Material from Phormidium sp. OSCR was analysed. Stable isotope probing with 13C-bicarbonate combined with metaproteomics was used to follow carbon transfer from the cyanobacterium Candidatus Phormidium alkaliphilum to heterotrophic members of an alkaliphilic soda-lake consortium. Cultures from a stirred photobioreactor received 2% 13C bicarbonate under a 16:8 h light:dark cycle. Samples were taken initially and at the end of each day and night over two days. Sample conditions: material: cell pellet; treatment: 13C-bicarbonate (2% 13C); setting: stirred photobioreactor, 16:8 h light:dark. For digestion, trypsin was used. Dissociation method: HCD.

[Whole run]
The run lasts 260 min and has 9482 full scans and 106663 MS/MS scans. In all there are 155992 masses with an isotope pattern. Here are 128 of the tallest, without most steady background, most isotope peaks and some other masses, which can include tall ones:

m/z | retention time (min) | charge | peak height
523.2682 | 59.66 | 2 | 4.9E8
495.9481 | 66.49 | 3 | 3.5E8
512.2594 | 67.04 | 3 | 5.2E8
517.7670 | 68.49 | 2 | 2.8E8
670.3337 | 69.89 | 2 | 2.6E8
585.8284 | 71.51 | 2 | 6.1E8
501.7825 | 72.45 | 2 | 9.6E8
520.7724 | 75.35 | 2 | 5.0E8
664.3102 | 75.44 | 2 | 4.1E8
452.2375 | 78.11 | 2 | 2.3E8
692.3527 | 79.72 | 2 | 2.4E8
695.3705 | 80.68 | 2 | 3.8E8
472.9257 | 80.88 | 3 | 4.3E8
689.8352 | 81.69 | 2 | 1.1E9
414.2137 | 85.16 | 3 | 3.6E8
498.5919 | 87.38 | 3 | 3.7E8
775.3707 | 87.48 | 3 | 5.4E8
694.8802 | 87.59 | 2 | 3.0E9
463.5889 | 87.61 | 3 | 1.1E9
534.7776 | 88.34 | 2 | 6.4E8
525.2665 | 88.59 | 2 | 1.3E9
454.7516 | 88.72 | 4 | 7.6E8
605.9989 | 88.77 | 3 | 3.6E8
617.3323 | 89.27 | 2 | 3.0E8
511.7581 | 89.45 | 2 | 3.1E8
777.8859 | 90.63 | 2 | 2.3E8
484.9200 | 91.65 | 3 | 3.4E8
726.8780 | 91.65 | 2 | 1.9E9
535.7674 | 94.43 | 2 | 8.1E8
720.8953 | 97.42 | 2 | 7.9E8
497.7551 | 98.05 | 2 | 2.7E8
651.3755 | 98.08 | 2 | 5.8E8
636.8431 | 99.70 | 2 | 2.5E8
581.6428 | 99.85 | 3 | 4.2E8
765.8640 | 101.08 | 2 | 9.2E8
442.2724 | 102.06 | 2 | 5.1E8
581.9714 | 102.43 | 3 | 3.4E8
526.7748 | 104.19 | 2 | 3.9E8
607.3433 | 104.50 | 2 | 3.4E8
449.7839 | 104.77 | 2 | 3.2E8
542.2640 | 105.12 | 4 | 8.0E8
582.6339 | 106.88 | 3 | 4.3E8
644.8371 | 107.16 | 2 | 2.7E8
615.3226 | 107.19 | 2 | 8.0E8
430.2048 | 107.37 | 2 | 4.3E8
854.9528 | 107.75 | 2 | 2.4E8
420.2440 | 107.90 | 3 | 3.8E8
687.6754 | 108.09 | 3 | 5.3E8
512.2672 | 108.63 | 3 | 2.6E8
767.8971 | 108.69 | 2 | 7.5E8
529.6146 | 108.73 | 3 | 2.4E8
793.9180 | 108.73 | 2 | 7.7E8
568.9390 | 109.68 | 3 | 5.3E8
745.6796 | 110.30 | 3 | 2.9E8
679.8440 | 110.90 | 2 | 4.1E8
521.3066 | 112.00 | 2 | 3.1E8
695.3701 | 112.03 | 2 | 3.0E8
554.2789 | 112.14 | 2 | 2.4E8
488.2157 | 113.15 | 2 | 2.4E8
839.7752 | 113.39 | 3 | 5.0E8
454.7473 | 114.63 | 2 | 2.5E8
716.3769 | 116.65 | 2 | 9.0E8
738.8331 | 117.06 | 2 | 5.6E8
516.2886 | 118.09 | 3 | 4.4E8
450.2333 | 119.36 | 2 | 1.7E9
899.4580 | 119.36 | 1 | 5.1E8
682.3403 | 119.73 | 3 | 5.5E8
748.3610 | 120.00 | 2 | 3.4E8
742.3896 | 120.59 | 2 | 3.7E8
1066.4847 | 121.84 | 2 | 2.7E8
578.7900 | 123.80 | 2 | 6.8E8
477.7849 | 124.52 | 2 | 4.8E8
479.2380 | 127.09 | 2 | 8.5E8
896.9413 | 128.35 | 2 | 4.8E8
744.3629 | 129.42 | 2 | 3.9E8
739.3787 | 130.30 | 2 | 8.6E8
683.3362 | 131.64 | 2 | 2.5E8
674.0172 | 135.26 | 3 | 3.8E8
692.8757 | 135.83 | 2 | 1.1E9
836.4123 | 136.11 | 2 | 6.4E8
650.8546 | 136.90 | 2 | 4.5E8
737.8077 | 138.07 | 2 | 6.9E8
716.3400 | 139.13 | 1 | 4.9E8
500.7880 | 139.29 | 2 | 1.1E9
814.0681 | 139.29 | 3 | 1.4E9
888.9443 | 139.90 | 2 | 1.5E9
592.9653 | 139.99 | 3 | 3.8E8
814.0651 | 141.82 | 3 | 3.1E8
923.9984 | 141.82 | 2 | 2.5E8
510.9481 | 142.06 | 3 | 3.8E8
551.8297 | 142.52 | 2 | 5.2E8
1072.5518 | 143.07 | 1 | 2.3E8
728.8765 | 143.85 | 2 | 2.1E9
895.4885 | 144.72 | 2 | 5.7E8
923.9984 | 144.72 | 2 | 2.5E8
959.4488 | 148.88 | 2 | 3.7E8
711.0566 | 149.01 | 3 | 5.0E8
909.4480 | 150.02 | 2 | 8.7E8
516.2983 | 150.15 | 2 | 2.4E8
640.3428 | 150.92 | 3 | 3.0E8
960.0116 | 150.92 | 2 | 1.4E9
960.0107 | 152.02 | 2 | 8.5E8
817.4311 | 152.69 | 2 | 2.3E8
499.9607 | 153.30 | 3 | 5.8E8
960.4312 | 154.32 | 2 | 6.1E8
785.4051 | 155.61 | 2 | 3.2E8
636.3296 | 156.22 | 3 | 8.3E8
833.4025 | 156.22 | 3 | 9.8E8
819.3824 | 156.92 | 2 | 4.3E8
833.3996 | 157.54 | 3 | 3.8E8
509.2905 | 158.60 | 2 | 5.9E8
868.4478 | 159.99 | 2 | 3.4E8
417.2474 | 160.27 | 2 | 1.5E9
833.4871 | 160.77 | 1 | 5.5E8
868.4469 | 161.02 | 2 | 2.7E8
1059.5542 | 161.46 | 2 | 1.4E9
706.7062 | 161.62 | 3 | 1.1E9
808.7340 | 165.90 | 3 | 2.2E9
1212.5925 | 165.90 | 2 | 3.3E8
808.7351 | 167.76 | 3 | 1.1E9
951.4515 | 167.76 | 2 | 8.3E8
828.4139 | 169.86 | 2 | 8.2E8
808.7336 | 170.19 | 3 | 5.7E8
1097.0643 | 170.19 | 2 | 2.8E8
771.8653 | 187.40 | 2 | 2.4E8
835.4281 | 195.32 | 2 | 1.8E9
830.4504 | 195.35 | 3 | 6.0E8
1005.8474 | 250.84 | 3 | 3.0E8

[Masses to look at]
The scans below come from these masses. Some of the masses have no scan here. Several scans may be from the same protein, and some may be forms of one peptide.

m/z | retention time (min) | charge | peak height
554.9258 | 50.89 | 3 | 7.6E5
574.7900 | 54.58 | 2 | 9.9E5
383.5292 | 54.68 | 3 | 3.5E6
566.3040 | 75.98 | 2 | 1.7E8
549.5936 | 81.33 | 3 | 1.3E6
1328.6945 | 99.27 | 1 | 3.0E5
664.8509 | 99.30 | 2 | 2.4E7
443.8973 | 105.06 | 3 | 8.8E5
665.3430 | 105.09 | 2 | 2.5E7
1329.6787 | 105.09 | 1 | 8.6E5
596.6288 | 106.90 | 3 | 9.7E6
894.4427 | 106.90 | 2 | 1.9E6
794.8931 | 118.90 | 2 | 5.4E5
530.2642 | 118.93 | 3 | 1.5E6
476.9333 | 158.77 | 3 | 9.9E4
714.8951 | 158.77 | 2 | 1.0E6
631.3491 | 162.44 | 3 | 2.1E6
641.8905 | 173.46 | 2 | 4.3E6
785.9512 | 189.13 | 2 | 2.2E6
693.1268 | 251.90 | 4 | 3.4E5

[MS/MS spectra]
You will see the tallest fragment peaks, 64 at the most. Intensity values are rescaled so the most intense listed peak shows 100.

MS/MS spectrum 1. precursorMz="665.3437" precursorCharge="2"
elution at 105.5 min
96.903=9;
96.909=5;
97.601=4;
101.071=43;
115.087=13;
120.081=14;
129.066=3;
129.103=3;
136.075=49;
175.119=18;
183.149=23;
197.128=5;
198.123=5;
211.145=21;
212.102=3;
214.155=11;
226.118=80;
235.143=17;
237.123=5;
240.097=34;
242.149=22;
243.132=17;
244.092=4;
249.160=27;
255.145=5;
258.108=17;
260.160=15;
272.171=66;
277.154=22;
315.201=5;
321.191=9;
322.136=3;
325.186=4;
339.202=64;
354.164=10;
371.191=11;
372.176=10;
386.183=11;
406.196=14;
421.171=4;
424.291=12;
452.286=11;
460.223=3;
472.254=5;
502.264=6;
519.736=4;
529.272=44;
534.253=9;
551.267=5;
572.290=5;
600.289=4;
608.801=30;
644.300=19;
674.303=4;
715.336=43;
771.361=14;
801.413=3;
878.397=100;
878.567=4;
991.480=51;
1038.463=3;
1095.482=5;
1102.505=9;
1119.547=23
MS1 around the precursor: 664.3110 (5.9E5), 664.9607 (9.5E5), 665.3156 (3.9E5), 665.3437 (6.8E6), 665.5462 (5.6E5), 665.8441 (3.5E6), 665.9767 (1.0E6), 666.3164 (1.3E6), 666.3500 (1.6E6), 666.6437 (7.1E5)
Sequences that fit: {"LPQIYAN[+0.9840]GAEPR": "very high"}
Labelled peaks: {"101.071": "imm. Q", "129.066": "int. GA", "136.075": "imm. Y", "175.119": "y_1", "183.149": "a_2", "198.123": "int. PQ-CO", "211.145": "b_2", "214.155": "int. QI-CO", "226.118": "int. PQ", "240.097": "int. GAE-H2O", "242.149": "int. QI", "244.092": "int. AN[+0.9840]G", "249.160": "int. IY-CO", "255.145": "y_2-NH3", "258.108": "int. GAE", "272.171": "y_2", "277.154": "int. IY", "321.191": "b_3-H2O", "339.202": "b_3", "424.291": "a_4", "452.286": "b_4", "472.254": "y_4", "502.264": "int. PQIY", "529.272": "y_5", "551.267": "y_10-H2O^2+", "600.289": "y_11-NH3^2+", "608.801": "y_11^2+", "644.300": "y_6", "715.336": "y_7", "801.413": "b_7", "878.397": "y_8", "991.480": "y_9", "1102.505": "y_10-NH3", "1119.547": "y_10"}

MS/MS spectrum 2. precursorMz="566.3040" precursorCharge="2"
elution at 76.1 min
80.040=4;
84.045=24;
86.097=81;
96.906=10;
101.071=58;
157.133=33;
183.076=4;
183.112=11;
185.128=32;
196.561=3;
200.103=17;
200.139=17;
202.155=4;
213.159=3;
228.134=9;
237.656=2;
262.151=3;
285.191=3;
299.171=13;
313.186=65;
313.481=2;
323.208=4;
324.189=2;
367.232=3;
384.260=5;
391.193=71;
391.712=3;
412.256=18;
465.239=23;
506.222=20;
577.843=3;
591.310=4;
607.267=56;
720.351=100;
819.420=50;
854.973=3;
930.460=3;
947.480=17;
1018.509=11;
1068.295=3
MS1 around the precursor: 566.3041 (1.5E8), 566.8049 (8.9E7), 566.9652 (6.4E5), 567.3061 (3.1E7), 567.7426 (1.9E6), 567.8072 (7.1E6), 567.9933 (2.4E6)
Sequences that fit: {"IAQVLTDSRE": "very high"}
Labelled peaks: {"84.045": "imm. E-H2O", "86.097": "imm. L/I", "101.071": "imm. Q", "157.133": "a_2", "185.128": "b_2", "200.103": "int. AQ", "200.139": "int. QV-CO", "213.159": "int. VL", "228.134": "int. QV", "285.191": "a_3", "299.171": "int. AQV", "313.186": "b_3", "384.260": "a_4", "391.193": "y_3", "412.256": "b_4", "465.239": "y_8-H2O^2+", "506.222": "y_4", "607.267": "y_5", "720.351": "y_6", "819.420": "y_7", "930.460": "y_8-NH3", "947.480": "y_8", "1018.509": "y_9"}

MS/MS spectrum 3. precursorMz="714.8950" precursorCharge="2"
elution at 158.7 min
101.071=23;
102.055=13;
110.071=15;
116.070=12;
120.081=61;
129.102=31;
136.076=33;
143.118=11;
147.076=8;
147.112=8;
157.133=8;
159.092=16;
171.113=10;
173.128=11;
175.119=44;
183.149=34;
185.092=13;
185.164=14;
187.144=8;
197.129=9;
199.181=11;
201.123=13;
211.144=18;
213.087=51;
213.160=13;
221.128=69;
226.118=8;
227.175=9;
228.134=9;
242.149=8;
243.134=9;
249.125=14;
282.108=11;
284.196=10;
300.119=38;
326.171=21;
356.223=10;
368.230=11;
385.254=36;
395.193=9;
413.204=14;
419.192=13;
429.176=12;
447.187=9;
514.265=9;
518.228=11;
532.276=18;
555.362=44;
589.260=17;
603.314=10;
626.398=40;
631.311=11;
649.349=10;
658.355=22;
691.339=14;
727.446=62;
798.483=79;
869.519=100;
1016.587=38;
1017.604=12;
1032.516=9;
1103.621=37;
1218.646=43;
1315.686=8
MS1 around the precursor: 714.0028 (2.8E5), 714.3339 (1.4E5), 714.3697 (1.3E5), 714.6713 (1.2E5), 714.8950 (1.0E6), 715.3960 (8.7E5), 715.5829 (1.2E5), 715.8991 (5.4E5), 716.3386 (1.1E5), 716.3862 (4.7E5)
Sequences that fit: {"LPDSFAATAGLPIR": "very high"}
Labelled peaks: {"120.081": "imm. F", "143.118": "int. GL-CO", "171.113": "int. GL", "175.119": "y_1", "183.149": "a_2", "185.092": "int. PD-CO", "211.144": "b_2", "213.087": "int. PD", "242.149": "int. AGL", "282.108": "int. PDS-H2O", "300.119": "int. PDS", "326.171": "b_3", "368.230": "y_3-NH3", "385.254": "y_3", "395.193": "b_4-H2O", "413.204": "b_4", "447.187": "int. PDSF", "518.228": "int. PDSFA", "555.362": "y_5", "589.260": "int. PDSFAA", "603.314": "a_6", "626.398": "y_6", "631.311": "b_6", "649.349": "y_13-H2O^2+", "658.355": "y_13^2+", "727.446": "y_7", "798.483": "y_8", "869.519": "y_9", "1016.587": "y_10", "1103.621": "y_11", "1218.646": "y_12"}

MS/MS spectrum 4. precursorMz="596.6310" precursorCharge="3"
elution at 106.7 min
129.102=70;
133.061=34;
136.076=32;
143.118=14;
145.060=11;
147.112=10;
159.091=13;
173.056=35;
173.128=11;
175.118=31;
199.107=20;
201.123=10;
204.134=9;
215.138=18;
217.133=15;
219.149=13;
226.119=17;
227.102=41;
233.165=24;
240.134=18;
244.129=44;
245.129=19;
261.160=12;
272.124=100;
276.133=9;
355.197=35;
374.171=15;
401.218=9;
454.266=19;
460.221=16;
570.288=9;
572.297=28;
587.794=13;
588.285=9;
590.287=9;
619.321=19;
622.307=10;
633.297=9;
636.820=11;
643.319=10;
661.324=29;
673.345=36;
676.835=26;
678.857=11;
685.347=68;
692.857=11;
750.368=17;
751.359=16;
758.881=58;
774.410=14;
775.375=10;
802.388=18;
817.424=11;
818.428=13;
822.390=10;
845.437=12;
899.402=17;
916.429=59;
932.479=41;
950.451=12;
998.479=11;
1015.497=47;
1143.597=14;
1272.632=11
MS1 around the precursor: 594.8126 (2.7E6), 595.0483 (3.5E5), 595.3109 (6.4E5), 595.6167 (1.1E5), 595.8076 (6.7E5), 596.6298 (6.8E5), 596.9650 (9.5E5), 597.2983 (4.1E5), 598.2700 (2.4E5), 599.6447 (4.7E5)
Sequences that fit: {"DGVFPEKVNEGRPMVN": "very high"}
Labelled peaks: {"133.061": "y_1", "145.060": "a_2", "173.056": "b_2", "199.107": "int. PE-CO", "217.133": "int. FP-CO", "227.102": "int. PE", "244.129": "a_3", "245.129": "int. FP", "272.124": "b_3", "355.197": "int. PEK", "374.171": "int. FPE", "401.218": "int. GVFP", "454.266": "int. PEKV", "460.221": "y_4", "572.297": "y_10^2+", "636.820": "y_11^2+", "673.345": "y_6", "676.835": "y_12-NH3^2+", "685.347": "y_12^2+", "750.368": "y_13-NH3^2+", "758.881": "y_13^2+", "802.388": "y_7", "899.402": "y_8-NH3", "916.429": "y_8", "998.479": "y_9-NH3", "1015.497": "y_9", "1143.597": "y_10", "1272.632": "y_11"}

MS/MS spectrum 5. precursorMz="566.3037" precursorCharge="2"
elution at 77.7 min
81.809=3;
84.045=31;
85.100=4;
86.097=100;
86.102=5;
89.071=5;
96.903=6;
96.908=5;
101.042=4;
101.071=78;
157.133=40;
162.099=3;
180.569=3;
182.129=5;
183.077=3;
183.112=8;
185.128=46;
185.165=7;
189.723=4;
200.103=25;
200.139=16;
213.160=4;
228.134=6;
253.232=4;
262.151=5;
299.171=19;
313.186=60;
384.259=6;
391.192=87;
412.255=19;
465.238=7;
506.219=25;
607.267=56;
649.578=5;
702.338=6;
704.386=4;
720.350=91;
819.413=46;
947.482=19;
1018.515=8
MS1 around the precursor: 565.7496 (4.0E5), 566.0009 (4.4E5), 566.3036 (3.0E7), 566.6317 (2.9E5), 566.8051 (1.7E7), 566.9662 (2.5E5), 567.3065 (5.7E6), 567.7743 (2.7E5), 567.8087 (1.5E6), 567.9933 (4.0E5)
The same precursor as scan 2, but 2 min later. The peaks in common include that scan's b_4, y_3, y_4, y_5, y_6, y_7, y_8 and y_9.
Sequences that fit: {"IAQVLTDSRE": "very high"}
Labelled peaks: {"84.045": "imm. E-H2O", "86.097": "imm. L/I", "101.071": "imm. Q", "157.133": "a_2", "185.128": "b_2", "185.165": "int. VL-CO", "200.103": "int. AQ", "200.139": "int. QV-CO", "213.160": "int. VL", "228.134": "int. QV", "299.171": "int. AQV", "313.186": "b_3", "384.259": "a_4", "391.192": "y_3", "412.255": "b_4", "465.238": "y_8-H2O^2+", "506.219": "y_4", "607.267": "y_5", "702.338": "y_6-H2O", "720.350": "y_6", "819.413": "y_7", "947.482": "y_8", "1018.515": "y_9"}

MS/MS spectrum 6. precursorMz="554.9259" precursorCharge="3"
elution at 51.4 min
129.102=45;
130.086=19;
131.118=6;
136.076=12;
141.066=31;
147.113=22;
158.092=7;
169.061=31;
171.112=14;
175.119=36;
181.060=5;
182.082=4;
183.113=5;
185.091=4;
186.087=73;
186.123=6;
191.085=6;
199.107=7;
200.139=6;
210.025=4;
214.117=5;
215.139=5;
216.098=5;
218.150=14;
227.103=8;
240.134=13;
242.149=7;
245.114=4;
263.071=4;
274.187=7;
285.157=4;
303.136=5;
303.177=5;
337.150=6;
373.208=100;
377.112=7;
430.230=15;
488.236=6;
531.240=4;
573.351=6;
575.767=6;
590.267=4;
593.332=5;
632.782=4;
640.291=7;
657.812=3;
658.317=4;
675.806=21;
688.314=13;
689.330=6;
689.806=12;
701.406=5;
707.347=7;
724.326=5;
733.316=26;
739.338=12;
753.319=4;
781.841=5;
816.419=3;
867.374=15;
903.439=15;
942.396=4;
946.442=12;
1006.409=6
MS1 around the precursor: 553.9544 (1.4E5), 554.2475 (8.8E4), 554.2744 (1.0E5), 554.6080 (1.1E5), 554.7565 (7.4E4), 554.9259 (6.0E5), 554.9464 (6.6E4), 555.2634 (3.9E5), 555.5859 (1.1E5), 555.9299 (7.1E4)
Sequences that fit: {"ANVNDM[+15.9949]VSKAEDPEK": "very high"}
Labelled peaks: {"129.102": "y_1-H2O", "130.086": "y_1-NH3", "147.113": "y_1", "158.092": "a_2", "169.061": "b_2-NH3", "186.087": "b_2", "186.123": "int. NV-CO", "199.107": "int. PE-CO", "200.139": "int. KA", "214.117": "int. NV", "227.103": "int. PE", "263.071": "int. DM[+15.9949]", "285.157": "b_3", "373.208": "y_3", "377.112": "int. NDM[+15.9949]", "488.236": "y_4", "632.782": "y_11^2+", "657.812": "y_12-CH4SO^2+", "658.317": "y_12-CH4SO^2+ iso1", "688.314": "y_6", "689.806": "y_12^2+", "707.347": "y_13-CH4SO^2+", "739.338": "y_13^2+", "816.419": "y_7", "903.439": "y_8"}

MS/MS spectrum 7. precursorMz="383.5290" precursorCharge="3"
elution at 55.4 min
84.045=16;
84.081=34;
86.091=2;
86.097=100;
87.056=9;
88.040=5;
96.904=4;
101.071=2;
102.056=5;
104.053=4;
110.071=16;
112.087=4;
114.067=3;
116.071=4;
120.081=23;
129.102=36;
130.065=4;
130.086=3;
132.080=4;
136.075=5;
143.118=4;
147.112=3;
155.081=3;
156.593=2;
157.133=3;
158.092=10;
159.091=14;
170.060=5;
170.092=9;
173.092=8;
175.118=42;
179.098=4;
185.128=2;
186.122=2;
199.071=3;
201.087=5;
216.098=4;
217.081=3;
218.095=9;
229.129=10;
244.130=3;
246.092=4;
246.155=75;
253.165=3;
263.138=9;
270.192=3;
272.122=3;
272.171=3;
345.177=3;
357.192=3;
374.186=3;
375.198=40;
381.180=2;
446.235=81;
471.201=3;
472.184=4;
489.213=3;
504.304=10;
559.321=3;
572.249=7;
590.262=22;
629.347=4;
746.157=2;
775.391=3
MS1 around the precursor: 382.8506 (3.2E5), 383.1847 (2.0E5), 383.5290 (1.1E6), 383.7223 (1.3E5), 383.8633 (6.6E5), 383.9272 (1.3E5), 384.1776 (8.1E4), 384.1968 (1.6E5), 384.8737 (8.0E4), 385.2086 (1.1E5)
Sequences that fit: {"NMKDTLAEAR": "very high"}
Labelled peaks: {"84.045": "imm. E-H2O", "84.081": "imm. K-NH3", "86.097": "imm. L/I", "87.056": "a_1", "88.040": "imm. D", "102.056": "imm. E", "104.053": "imm. M", "112.087": "imm. R-NH3", "157.133": "int. LA-CO", "158.092": "y_1-NH3", "173.092": "int. AE-CO", "175.118": "y_1", "179.098": "y_3-H2O^2+", "185.128": "int. LA", "199.071": "int. DT-H2O", "201.087": "int. AE", "217.081": "int. DT", "218.095": "a_2", "229.129": "y_2-NH3", "244.130": "int. KD", "246.092": "b_2", "246.155": "y_2", "272.122": "int. AEA", "345.177": "int. KDT", "357.192": "y_3-H2O", "374.186": "b_3", "375.198": "y_3", "446.235": "y_4", "471.201": "b_4-H2O", "472.184": "b_4-NH3", "489.213": "b_4", "559.321": "y_5", "572.249": "b_5-H2O", "590.262": "b_5", "775.391": "y_7"}

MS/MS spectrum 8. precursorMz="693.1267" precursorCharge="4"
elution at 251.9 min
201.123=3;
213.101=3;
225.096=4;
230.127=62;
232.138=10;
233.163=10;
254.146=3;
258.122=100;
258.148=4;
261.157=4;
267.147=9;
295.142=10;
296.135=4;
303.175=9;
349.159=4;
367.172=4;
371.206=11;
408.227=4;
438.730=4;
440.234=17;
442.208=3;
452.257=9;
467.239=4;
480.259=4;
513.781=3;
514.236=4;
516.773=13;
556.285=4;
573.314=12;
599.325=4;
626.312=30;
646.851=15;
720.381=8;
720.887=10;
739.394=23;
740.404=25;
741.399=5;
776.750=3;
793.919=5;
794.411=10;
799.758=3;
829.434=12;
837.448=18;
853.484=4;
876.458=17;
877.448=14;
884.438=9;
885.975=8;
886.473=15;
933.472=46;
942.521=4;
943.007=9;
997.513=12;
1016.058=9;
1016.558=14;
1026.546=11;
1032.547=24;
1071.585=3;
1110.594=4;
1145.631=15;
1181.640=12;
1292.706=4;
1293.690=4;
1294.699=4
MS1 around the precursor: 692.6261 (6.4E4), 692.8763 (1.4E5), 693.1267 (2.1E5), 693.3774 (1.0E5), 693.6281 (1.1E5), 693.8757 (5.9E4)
Sequences that fit: {"AWLAASHFILAFFFLVGHLWHAGR with an M+2 precursor": "very high"}
Labelled peaks: {"225.096": "int. SH", "230.127": "a_2", "232.138": "y_2", "233.163": "int. FI-CO", "258.122": "b_2", "261.157": "int. FI", "267.147": "int. FF-CO", "295.142": "int. FF", "296.135": "int. ASH", "303.175": "y_3", "367.172": "int. AASH", "371.206": "b_3", "408.227": "int. FFL", "438.730": "y_7^2+", "440.234": "y_4", "442.208": "int. FFF", "467.239": "y_8^2+", "516.773": "y_9^2+", "573.314": "y_10^2+", "626.312": "y_5", "646.851": "y_11^2+", "720.381": "y_12^2+", "720.887": "y_12^2+ iso1", "739.394": "y_6", "740.404": "y_6 iso1", "776.750": "b_20^3+", "793.919": "y_13^2+", "799.758": "y_21^3+", "829.434": "y_14^2+", "837.448": "y_22^3+", "876.458": "y_7", "877.448": "y_15-NH3^2+", "884.438": "b_8", "885.975": "y_15^2+", "886.473": "y_15^2+ iso1", "933.472": "y_8", "942.521": "y_16^2+", "997.513": "b_9", "1016.058": "y_17^2+", "1016.558": "y_17^2+ iso1", "1032.547": "y_9", "1071.585": "b_19^2+", "1110.594": "b_10", "1145.631": "y_10", "1181.640": "b_11", "1292.706": "y_11"}

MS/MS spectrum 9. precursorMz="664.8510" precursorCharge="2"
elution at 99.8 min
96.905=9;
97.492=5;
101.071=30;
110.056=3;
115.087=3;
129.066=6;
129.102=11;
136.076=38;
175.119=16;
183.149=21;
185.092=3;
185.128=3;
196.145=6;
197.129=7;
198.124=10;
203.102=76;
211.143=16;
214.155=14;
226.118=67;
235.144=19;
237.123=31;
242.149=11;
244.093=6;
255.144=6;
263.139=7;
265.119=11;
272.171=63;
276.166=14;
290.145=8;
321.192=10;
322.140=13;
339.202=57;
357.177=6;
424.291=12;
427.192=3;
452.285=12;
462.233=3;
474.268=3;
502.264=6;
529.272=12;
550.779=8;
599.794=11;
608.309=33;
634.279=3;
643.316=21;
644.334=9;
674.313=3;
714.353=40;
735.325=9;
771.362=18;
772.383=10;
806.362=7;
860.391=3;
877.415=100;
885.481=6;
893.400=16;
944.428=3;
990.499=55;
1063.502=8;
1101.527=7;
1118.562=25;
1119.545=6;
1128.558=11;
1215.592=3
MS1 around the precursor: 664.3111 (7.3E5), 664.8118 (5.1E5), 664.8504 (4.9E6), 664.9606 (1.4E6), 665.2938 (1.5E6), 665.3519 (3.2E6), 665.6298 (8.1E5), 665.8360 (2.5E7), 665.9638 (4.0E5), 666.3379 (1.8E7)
Against scan 1, the neutral mass is about 0.99 Da lighter. Recurring here: that scan's b_2, b_3, b_4, y_1, y_2 and y_5. Shifted by that mass: that scan's y_6 to 643.316, y_7 to 714.353, y_8 to 877.415, y_9 to 990.499, y_10 to 1118.562.
Sequences that fit: {"LPQIYANGAEPR": "very high"}
Labelled peaks: {"101.071": "imm. Q", "129.066": "int. GA", "136.076": "imm. Y", "175.119": "y_1", "183.149": "a_2", "198.124": "int. PQ-CO", "211.143": "b_2", "214.155": "int. QI-CO", "226.118": "int. PQ", "242.149": "int. QI", "255.144": "y_2-NH3", "272.171": "y_2", "321.192": "b_3-H2O", "339.202": "b_3", "424.291": "a_4", "452.285": "b_4", "502.264": "int. PQIY", "529.272": "y_5", "550.779": "y_10-H2O^2+", "599.794": "y_11-NH3^2+", "608.309": "y_11^2+", "643.316": "y_6", "714.353": "y_7", "860.391": "y_8-NH3", "877.415": "y_8", "990.499": "y_9", "1101.527": "y_10-NH3", "1118.562": "y_10"}
Probable co-eluting peptide: TYGLSATGDADTR (2+), giving b_2 265.119, y_2 276.166, b_3 322.140, y_4 462.233, y_6 634.279, y_7 735.325, y_8 806.362, y_9 893.400, y_11 1063.502

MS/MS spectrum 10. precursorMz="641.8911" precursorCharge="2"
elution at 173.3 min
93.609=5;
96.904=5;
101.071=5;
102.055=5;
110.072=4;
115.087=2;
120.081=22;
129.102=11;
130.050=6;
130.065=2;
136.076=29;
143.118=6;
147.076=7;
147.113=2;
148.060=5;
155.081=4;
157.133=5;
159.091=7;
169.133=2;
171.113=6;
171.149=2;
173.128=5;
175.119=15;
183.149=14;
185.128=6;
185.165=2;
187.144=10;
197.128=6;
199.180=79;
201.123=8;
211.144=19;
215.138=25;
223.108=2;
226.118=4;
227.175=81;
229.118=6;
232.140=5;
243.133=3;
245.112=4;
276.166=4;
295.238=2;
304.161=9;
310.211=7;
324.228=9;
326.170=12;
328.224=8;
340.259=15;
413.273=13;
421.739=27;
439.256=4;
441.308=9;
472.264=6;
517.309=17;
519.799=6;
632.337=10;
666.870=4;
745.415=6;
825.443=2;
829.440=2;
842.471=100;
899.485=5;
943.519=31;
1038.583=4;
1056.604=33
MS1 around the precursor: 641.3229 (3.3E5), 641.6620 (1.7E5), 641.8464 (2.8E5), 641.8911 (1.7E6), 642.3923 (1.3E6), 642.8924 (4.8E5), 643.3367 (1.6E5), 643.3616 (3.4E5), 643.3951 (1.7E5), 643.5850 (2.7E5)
Sequences that fit: {"LLLTPLDQLSR[+14.0157]": "very low", "LLLTPLD[+14.0157]QLSR": "very low"}
These differ only in where the modification sits.
Labelled peaks (first sequence): {"101.071": "imm. Q", "173.128": "int. LS-CO", "183.149": "int. PL-CO", "187.144": "int. LT-CO", "197.128": "int. LT-H2O", "199.180": "a_2", "201.123": "int. LS", "211.144": "int. PL", "215.138": "int. LT", "227.175": "b_2", "229.118": "int. LD", "276.166": "y_2", "310.211": "int. LLT-H2O", "326.170": "int. PLD", "328.224": "int. LLT", "340.259": "b_3", "421.739": "y_7^2+", "441.308": "b_4", "472.264": "y_8^2+", "517.309": "y_4", "519.799": "y_9-H2O^2+", "632.337": "y_5", "745.415": "y_6", "825.443": "y_7-NH3", "842.471": "y_7", "943.519": "y_8", "1038.583": "y_9-H2O", "1056.604": "y_9"}

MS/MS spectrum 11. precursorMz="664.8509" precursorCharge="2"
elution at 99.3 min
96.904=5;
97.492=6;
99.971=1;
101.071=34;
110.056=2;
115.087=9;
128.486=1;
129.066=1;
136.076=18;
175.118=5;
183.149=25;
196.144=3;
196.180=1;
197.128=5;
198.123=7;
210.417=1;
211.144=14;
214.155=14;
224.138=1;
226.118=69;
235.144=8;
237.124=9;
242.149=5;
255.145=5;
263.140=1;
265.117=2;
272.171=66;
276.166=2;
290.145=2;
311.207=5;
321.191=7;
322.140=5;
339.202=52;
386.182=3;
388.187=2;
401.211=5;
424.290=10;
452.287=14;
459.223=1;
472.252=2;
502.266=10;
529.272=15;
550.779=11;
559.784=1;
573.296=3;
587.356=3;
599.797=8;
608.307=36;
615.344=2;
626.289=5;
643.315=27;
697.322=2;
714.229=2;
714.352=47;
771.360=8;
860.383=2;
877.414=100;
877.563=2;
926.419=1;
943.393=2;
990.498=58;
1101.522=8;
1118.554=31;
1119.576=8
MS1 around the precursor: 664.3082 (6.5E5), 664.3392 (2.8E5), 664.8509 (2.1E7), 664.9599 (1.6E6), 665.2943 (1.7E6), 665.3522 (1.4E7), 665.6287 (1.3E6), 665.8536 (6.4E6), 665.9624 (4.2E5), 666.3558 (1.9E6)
Same precursor as scan 9. Shared peaks include that scan's y_2, y_5, y_6, y_7, y_8, y_9, y_10 and y_11^2+.
Sequences that fit: {"LPQIYANGAEPR": "very high"}
Labelled peaks: {"101.071": "imm. Q", "129.066": "int. GA", "136.076": "imm. Y", "175.118": "y_1", "183.149": "a_2", "198.123": "int. PQ-CO", "211.144": "b_2", "214.155": "int. QI-CO", "226.118": "int. PQ", "242.149": "int. QI", "255.145": "y_2-NH3", "272.171": "y_2", "311.207": "a_3", "321.191": "b_3-H2O", "339.202": "b_3", "401.211": "y_3", "424.290": "a_4", "452.287": "b_4", "472.252": "y_4", "502.266": "int. PQIY", "529.272": "y_5", "550.779": "y_10-H2O^2+", "559.784": "y_10^2+", "587.356": "a_5", "599.797": "y_11-NH3^2+", "608.307": "y_11^2+", "615.344": "b_5", "626.289": "y_6-NH3", "643.315": "y_6", "697.322": "y_7-NH3", "714.352": "y_7", "860.383": "y_8-NH3", "877.414": "y_8", "990.498": "y_9", "1101.522": "y_10-NH3", "1118.554": "y_10"}

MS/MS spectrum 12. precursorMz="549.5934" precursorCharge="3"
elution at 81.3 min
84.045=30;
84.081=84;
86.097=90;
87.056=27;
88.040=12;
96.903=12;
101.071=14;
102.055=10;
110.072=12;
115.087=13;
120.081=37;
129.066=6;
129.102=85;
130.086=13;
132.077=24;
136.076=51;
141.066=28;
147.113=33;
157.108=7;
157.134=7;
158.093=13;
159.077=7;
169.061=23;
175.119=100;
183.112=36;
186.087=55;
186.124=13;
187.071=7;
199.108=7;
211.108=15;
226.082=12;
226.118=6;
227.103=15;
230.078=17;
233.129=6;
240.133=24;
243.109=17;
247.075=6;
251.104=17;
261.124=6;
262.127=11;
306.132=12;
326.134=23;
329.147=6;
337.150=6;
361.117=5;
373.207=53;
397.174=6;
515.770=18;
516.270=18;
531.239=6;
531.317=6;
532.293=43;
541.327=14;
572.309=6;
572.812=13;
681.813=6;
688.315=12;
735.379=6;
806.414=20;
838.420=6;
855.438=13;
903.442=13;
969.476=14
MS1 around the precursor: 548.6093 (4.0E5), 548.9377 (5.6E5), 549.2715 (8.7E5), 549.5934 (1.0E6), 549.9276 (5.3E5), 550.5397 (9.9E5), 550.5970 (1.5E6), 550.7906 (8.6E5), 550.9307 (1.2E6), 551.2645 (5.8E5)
Compared with scan 6, the neutral mass is about 16.00 Da lighter. The peaks in common include scan 6's b_2, y_1, y_3, y_6 and y_8. Moved by the same mass, divided by the ion's charge: scan 6's y_12^2+ to 681.813.
Sequences that fit: {"ANVNDMVSKAEDPEK": "high"}
Labelled peaks: {"84.045": "imm. E-H2O", "84.081": "imm. K-NH3", "87.056": "imm. N", "88.040": "imm. D", "102.055": "imm. E", "129.102": "y_1-H2O", "130.086": "y_1-NH3", "147.113": "y_1", "158.093": "a_2", "169.061": "b_2-NH3", "186.087": "b_2", "373.207": "y_3", "681.813": "y_12^2+", "688.315": "y_6", "903.442": "y_8"}

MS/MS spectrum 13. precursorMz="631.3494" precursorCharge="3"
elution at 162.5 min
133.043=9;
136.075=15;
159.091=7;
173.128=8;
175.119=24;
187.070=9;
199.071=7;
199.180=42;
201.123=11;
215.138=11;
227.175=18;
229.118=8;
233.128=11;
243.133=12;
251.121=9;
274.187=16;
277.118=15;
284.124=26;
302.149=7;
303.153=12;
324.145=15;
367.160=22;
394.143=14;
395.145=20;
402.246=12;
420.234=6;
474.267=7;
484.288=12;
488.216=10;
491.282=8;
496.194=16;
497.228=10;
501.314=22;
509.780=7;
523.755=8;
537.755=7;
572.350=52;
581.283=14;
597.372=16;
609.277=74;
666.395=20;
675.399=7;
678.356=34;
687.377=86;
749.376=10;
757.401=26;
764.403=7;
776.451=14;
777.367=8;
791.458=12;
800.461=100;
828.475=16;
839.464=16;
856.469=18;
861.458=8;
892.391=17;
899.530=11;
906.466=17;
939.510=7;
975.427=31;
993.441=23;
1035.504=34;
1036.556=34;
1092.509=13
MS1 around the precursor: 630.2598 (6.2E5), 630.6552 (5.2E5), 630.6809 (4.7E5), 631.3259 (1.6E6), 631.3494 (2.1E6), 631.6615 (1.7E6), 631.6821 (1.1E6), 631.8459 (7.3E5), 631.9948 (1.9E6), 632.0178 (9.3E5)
Sequences that fit: {"RDVILC[+57.0215]VPYTALGSLSK": "high"}
Labelled peaks: {"133.043": "imm. C(cam)", "136.075": "imm. Y", "420.234": "b_7-NH3^2+", "484.288": "b_4", "491.282": "y_5", "509.780": "y_10-H2O^2+", "597.372": "b_5", "675.399": "y_7", "757.401": "b_6", "764.403": "b_14-H2O^2+", "776.451": "y_8", "828.475": "a_7", "856.469": "b_7", "939.510": "y_9", "1036.556": "y_10"}

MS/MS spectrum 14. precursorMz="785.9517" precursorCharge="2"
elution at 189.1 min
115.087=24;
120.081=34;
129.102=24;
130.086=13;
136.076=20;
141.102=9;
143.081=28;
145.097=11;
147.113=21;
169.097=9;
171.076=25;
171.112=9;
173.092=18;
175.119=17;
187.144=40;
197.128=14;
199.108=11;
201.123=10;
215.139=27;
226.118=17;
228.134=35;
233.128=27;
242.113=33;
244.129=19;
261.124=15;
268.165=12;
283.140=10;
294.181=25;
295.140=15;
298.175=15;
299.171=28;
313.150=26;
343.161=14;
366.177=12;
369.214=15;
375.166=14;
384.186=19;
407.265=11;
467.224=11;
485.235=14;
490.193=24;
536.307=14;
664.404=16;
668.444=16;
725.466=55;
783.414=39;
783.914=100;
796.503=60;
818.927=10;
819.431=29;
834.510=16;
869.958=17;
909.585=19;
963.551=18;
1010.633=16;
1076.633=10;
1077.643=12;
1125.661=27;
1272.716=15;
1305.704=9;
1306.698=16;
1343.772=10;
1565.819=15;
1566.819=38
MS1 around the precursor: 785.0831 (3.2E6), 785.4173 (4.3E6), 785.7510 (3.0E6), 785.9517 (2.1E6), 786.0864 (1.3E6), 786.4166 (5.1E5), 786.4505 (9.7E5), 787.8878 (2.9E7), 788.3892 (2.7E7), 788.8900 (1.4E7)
Sequences that fit: {"INAFDTLAGPAIVLR": "very high"}
Labelled peaks: {"120.081": "imm. F", "175.119": "y_1", "226.118": "int. AGP", "228.134": "b_2", "299.171": "b_3", "668.444": "y_6", "725.466": "y_7", "796.503": "y_8", "909.585": "y_9", "1010.633": "y_10", "1125.661": "y_11", "1343.772": "y_13"}
Probable co-eluting peptide: AATSATLTAPYNDLEAVKELFK (3+), giving b_2 143.081, y_1 147.113, b_3 244.129, y_2 294.181, y_3 407.265, y_4 536.307, y_5 664.404, y_7 834.510, y_8 963.551, y_9 1076.633, y_11 1305.704, y_13 1565.819

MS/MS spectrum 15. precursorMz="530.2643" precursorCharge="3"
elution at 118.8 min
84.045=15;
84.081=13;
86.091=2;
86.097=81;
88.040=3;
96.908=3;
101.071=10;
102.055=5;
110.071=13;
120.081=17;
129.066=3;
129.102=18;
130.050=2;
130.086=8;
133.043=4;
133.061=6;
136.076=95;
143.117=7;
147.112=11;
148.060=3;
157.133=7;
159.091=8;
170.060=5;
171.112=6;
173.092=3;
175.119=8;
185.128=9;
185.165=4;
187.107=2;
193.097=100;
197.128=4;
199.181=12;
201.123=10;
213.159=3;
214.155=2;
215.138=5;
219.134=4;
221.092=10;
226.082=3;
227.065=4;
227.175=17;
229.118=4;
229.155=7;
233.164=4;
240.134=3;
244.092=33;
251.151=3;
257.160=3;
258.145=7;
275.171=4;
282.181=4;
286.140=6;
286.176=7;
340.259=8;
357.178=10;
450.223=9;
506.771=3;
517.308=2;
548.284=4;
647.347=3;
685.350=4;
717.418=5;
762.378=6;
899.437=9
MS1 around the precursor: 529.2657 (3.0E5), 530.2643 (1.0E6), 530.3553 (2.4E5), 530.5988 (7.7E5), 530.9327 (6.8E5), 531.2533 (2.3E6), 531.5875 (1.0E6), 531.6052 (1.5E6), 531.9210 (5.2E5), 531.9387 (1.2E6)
Sequences that fit: {"GYDQIIHDVC[+57.0215]IQK": "very high"}
Labelled peaks: {"84.045": "imm. Q-NH3", "84.081": "imm. K-NH3", "86.097": "imm. L/I", "88.040": "imm. D", "101.071": "imm. Q", "110.071": "imm. H", "129.102": "y_1-H2O", "130.086": "y_1-NH3", "133.043": "imm. C(cam)", "136.076": "imm. Y", "147.112": "y_1", "193.097": "a_2", "199.181": "int. II-CO", "221.092": "b_2", "227.175": "int. II", "244.092": "int. DQ", "251.151": "int. IH", "257.160": "y_2-H2O", "258.145": "y_2-NH3", "275.171": "y_2", "357.178": "int. DQI", "450.223": "y_7^2+", "548.284": "y_4", "647.347": "y_5", "762.378": "y_6", "899.437": "y_7"}

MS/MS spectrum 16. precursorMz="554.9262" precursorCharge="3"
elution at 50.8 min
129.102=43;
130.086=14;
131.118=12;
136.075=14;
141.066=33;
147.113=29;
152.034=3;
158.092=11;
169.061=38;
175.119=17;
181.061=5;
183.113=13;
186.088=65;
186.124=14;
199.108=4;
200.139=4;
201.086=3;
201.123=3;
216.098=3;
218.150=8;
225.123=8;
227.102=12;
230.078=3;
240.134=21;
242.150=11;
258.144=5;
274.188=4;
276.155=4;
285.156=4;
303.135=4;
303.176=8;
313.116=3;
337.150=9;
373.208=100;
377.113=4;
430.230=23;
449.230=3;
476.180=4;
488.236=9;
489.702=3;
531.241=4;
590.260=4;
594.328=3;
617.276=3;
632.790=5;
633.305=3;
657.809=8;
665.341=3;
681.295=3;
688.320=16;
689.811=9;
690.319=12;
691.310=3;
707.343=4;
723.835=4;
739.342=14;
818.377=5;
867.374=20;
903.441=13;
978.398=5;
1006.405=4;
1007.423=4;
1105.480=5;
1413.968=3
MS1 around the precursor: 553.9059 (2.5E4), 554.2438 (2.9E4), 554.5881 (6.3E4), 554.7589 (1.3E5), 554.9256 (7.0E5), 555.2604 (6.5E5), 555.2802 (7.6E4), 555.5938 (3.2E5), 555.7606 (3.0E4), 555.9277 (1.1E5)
The same precursor as scan 6. Recurring here: that scan's y_1, y_3, y_4, y_6, y_8, y_11^2+, y_12^2+ and y_13^2+.
Sequences that fit: {"ANVNDM[+15.9949]VSKAEDPEK": "very high"}
Labelled peaks: {"129.102": "y_1-H2O", "130.086": "y_1-NH3", "147.113": "y_1", "158.092": "a_2", "169.061": "b_2-NH3", "186.088": "b_2", "199.108": "int. PE-CO", "200.139": "int. KA", "201.086": "int. AE", "227.102": "int. PE", "230.078": "int. ND", "258.144": "y_2-H2O", "276.155": "y_2", "285.156": "b_3", "373.208": "y_3", "377.113": "int. NDM[+15.9949]", "476.180": "int. VNDM[+15.9949]", "488.236": "y_4", "617.276": "y_5", "632.790": "y_11^2+", "657.809": "y_12-CH4SO^2+", "681.295": "y_12-NH3^2+", "688.320": "y_6", "689.811": "y_12^2+", "690.319": "y_12^2+ iso1", "707.343": "y_13-CH4SO^2+", "739.342": "y_13^2+", "903.441": "y_8"}

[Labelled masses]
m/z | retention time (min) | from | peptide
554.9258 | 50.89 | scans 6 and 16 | ANVNDM[+15.9949]VSKAEDPEK
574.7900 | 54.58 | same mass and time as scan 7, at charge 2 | NMKDTLAEAR
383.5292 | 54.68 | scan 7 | NMKDTLAEAR
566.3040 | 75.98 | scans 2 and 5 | IAQVLTDSRE
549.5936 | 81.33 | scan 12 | ANVNDMVSKAEDPEK
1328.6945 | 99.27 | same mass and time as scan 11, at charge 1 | LPQIYANGAEPR
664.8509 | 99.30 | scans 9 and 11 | LPQIYANGAEPR
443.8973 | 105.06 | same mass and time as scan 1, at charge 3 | LPQIYAN[+0.9840]GAEPR
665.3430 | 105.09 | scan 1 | LPQIYAN[+0.9840]GAEPR
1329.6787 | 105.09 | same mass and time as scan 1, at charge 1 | LPQIYAN[+0.9840]GAEPR
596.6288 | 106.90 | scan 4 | DGVFPEKVNEGRPMVN
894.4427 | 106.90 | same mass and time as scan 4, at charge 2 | DGVFPEKVNEGRPMVN
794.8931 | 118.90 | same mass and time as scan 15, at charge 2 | GYDQIIHDVC[+57.0215]IQK
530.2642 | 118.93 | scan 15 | GYDQIIHDVC[+57.0215]IQK
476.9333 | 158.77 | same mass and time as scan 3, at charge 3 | LPDSFAATAGLPIR
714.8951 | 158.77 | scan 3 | LPDSFAATAGLPIR
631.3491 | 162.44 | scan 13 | RDVILC[+57.0215]VPYTALGSLSK
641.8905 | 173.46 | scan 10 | LLLTPLDQLSR[+14.0157] (only a guess)
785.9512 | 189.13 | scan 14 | INAFDTLAGPAIVLR
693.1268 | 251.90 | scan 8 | AWLAASHFILAFFFLVGHLWHAGR with an M+2 precursor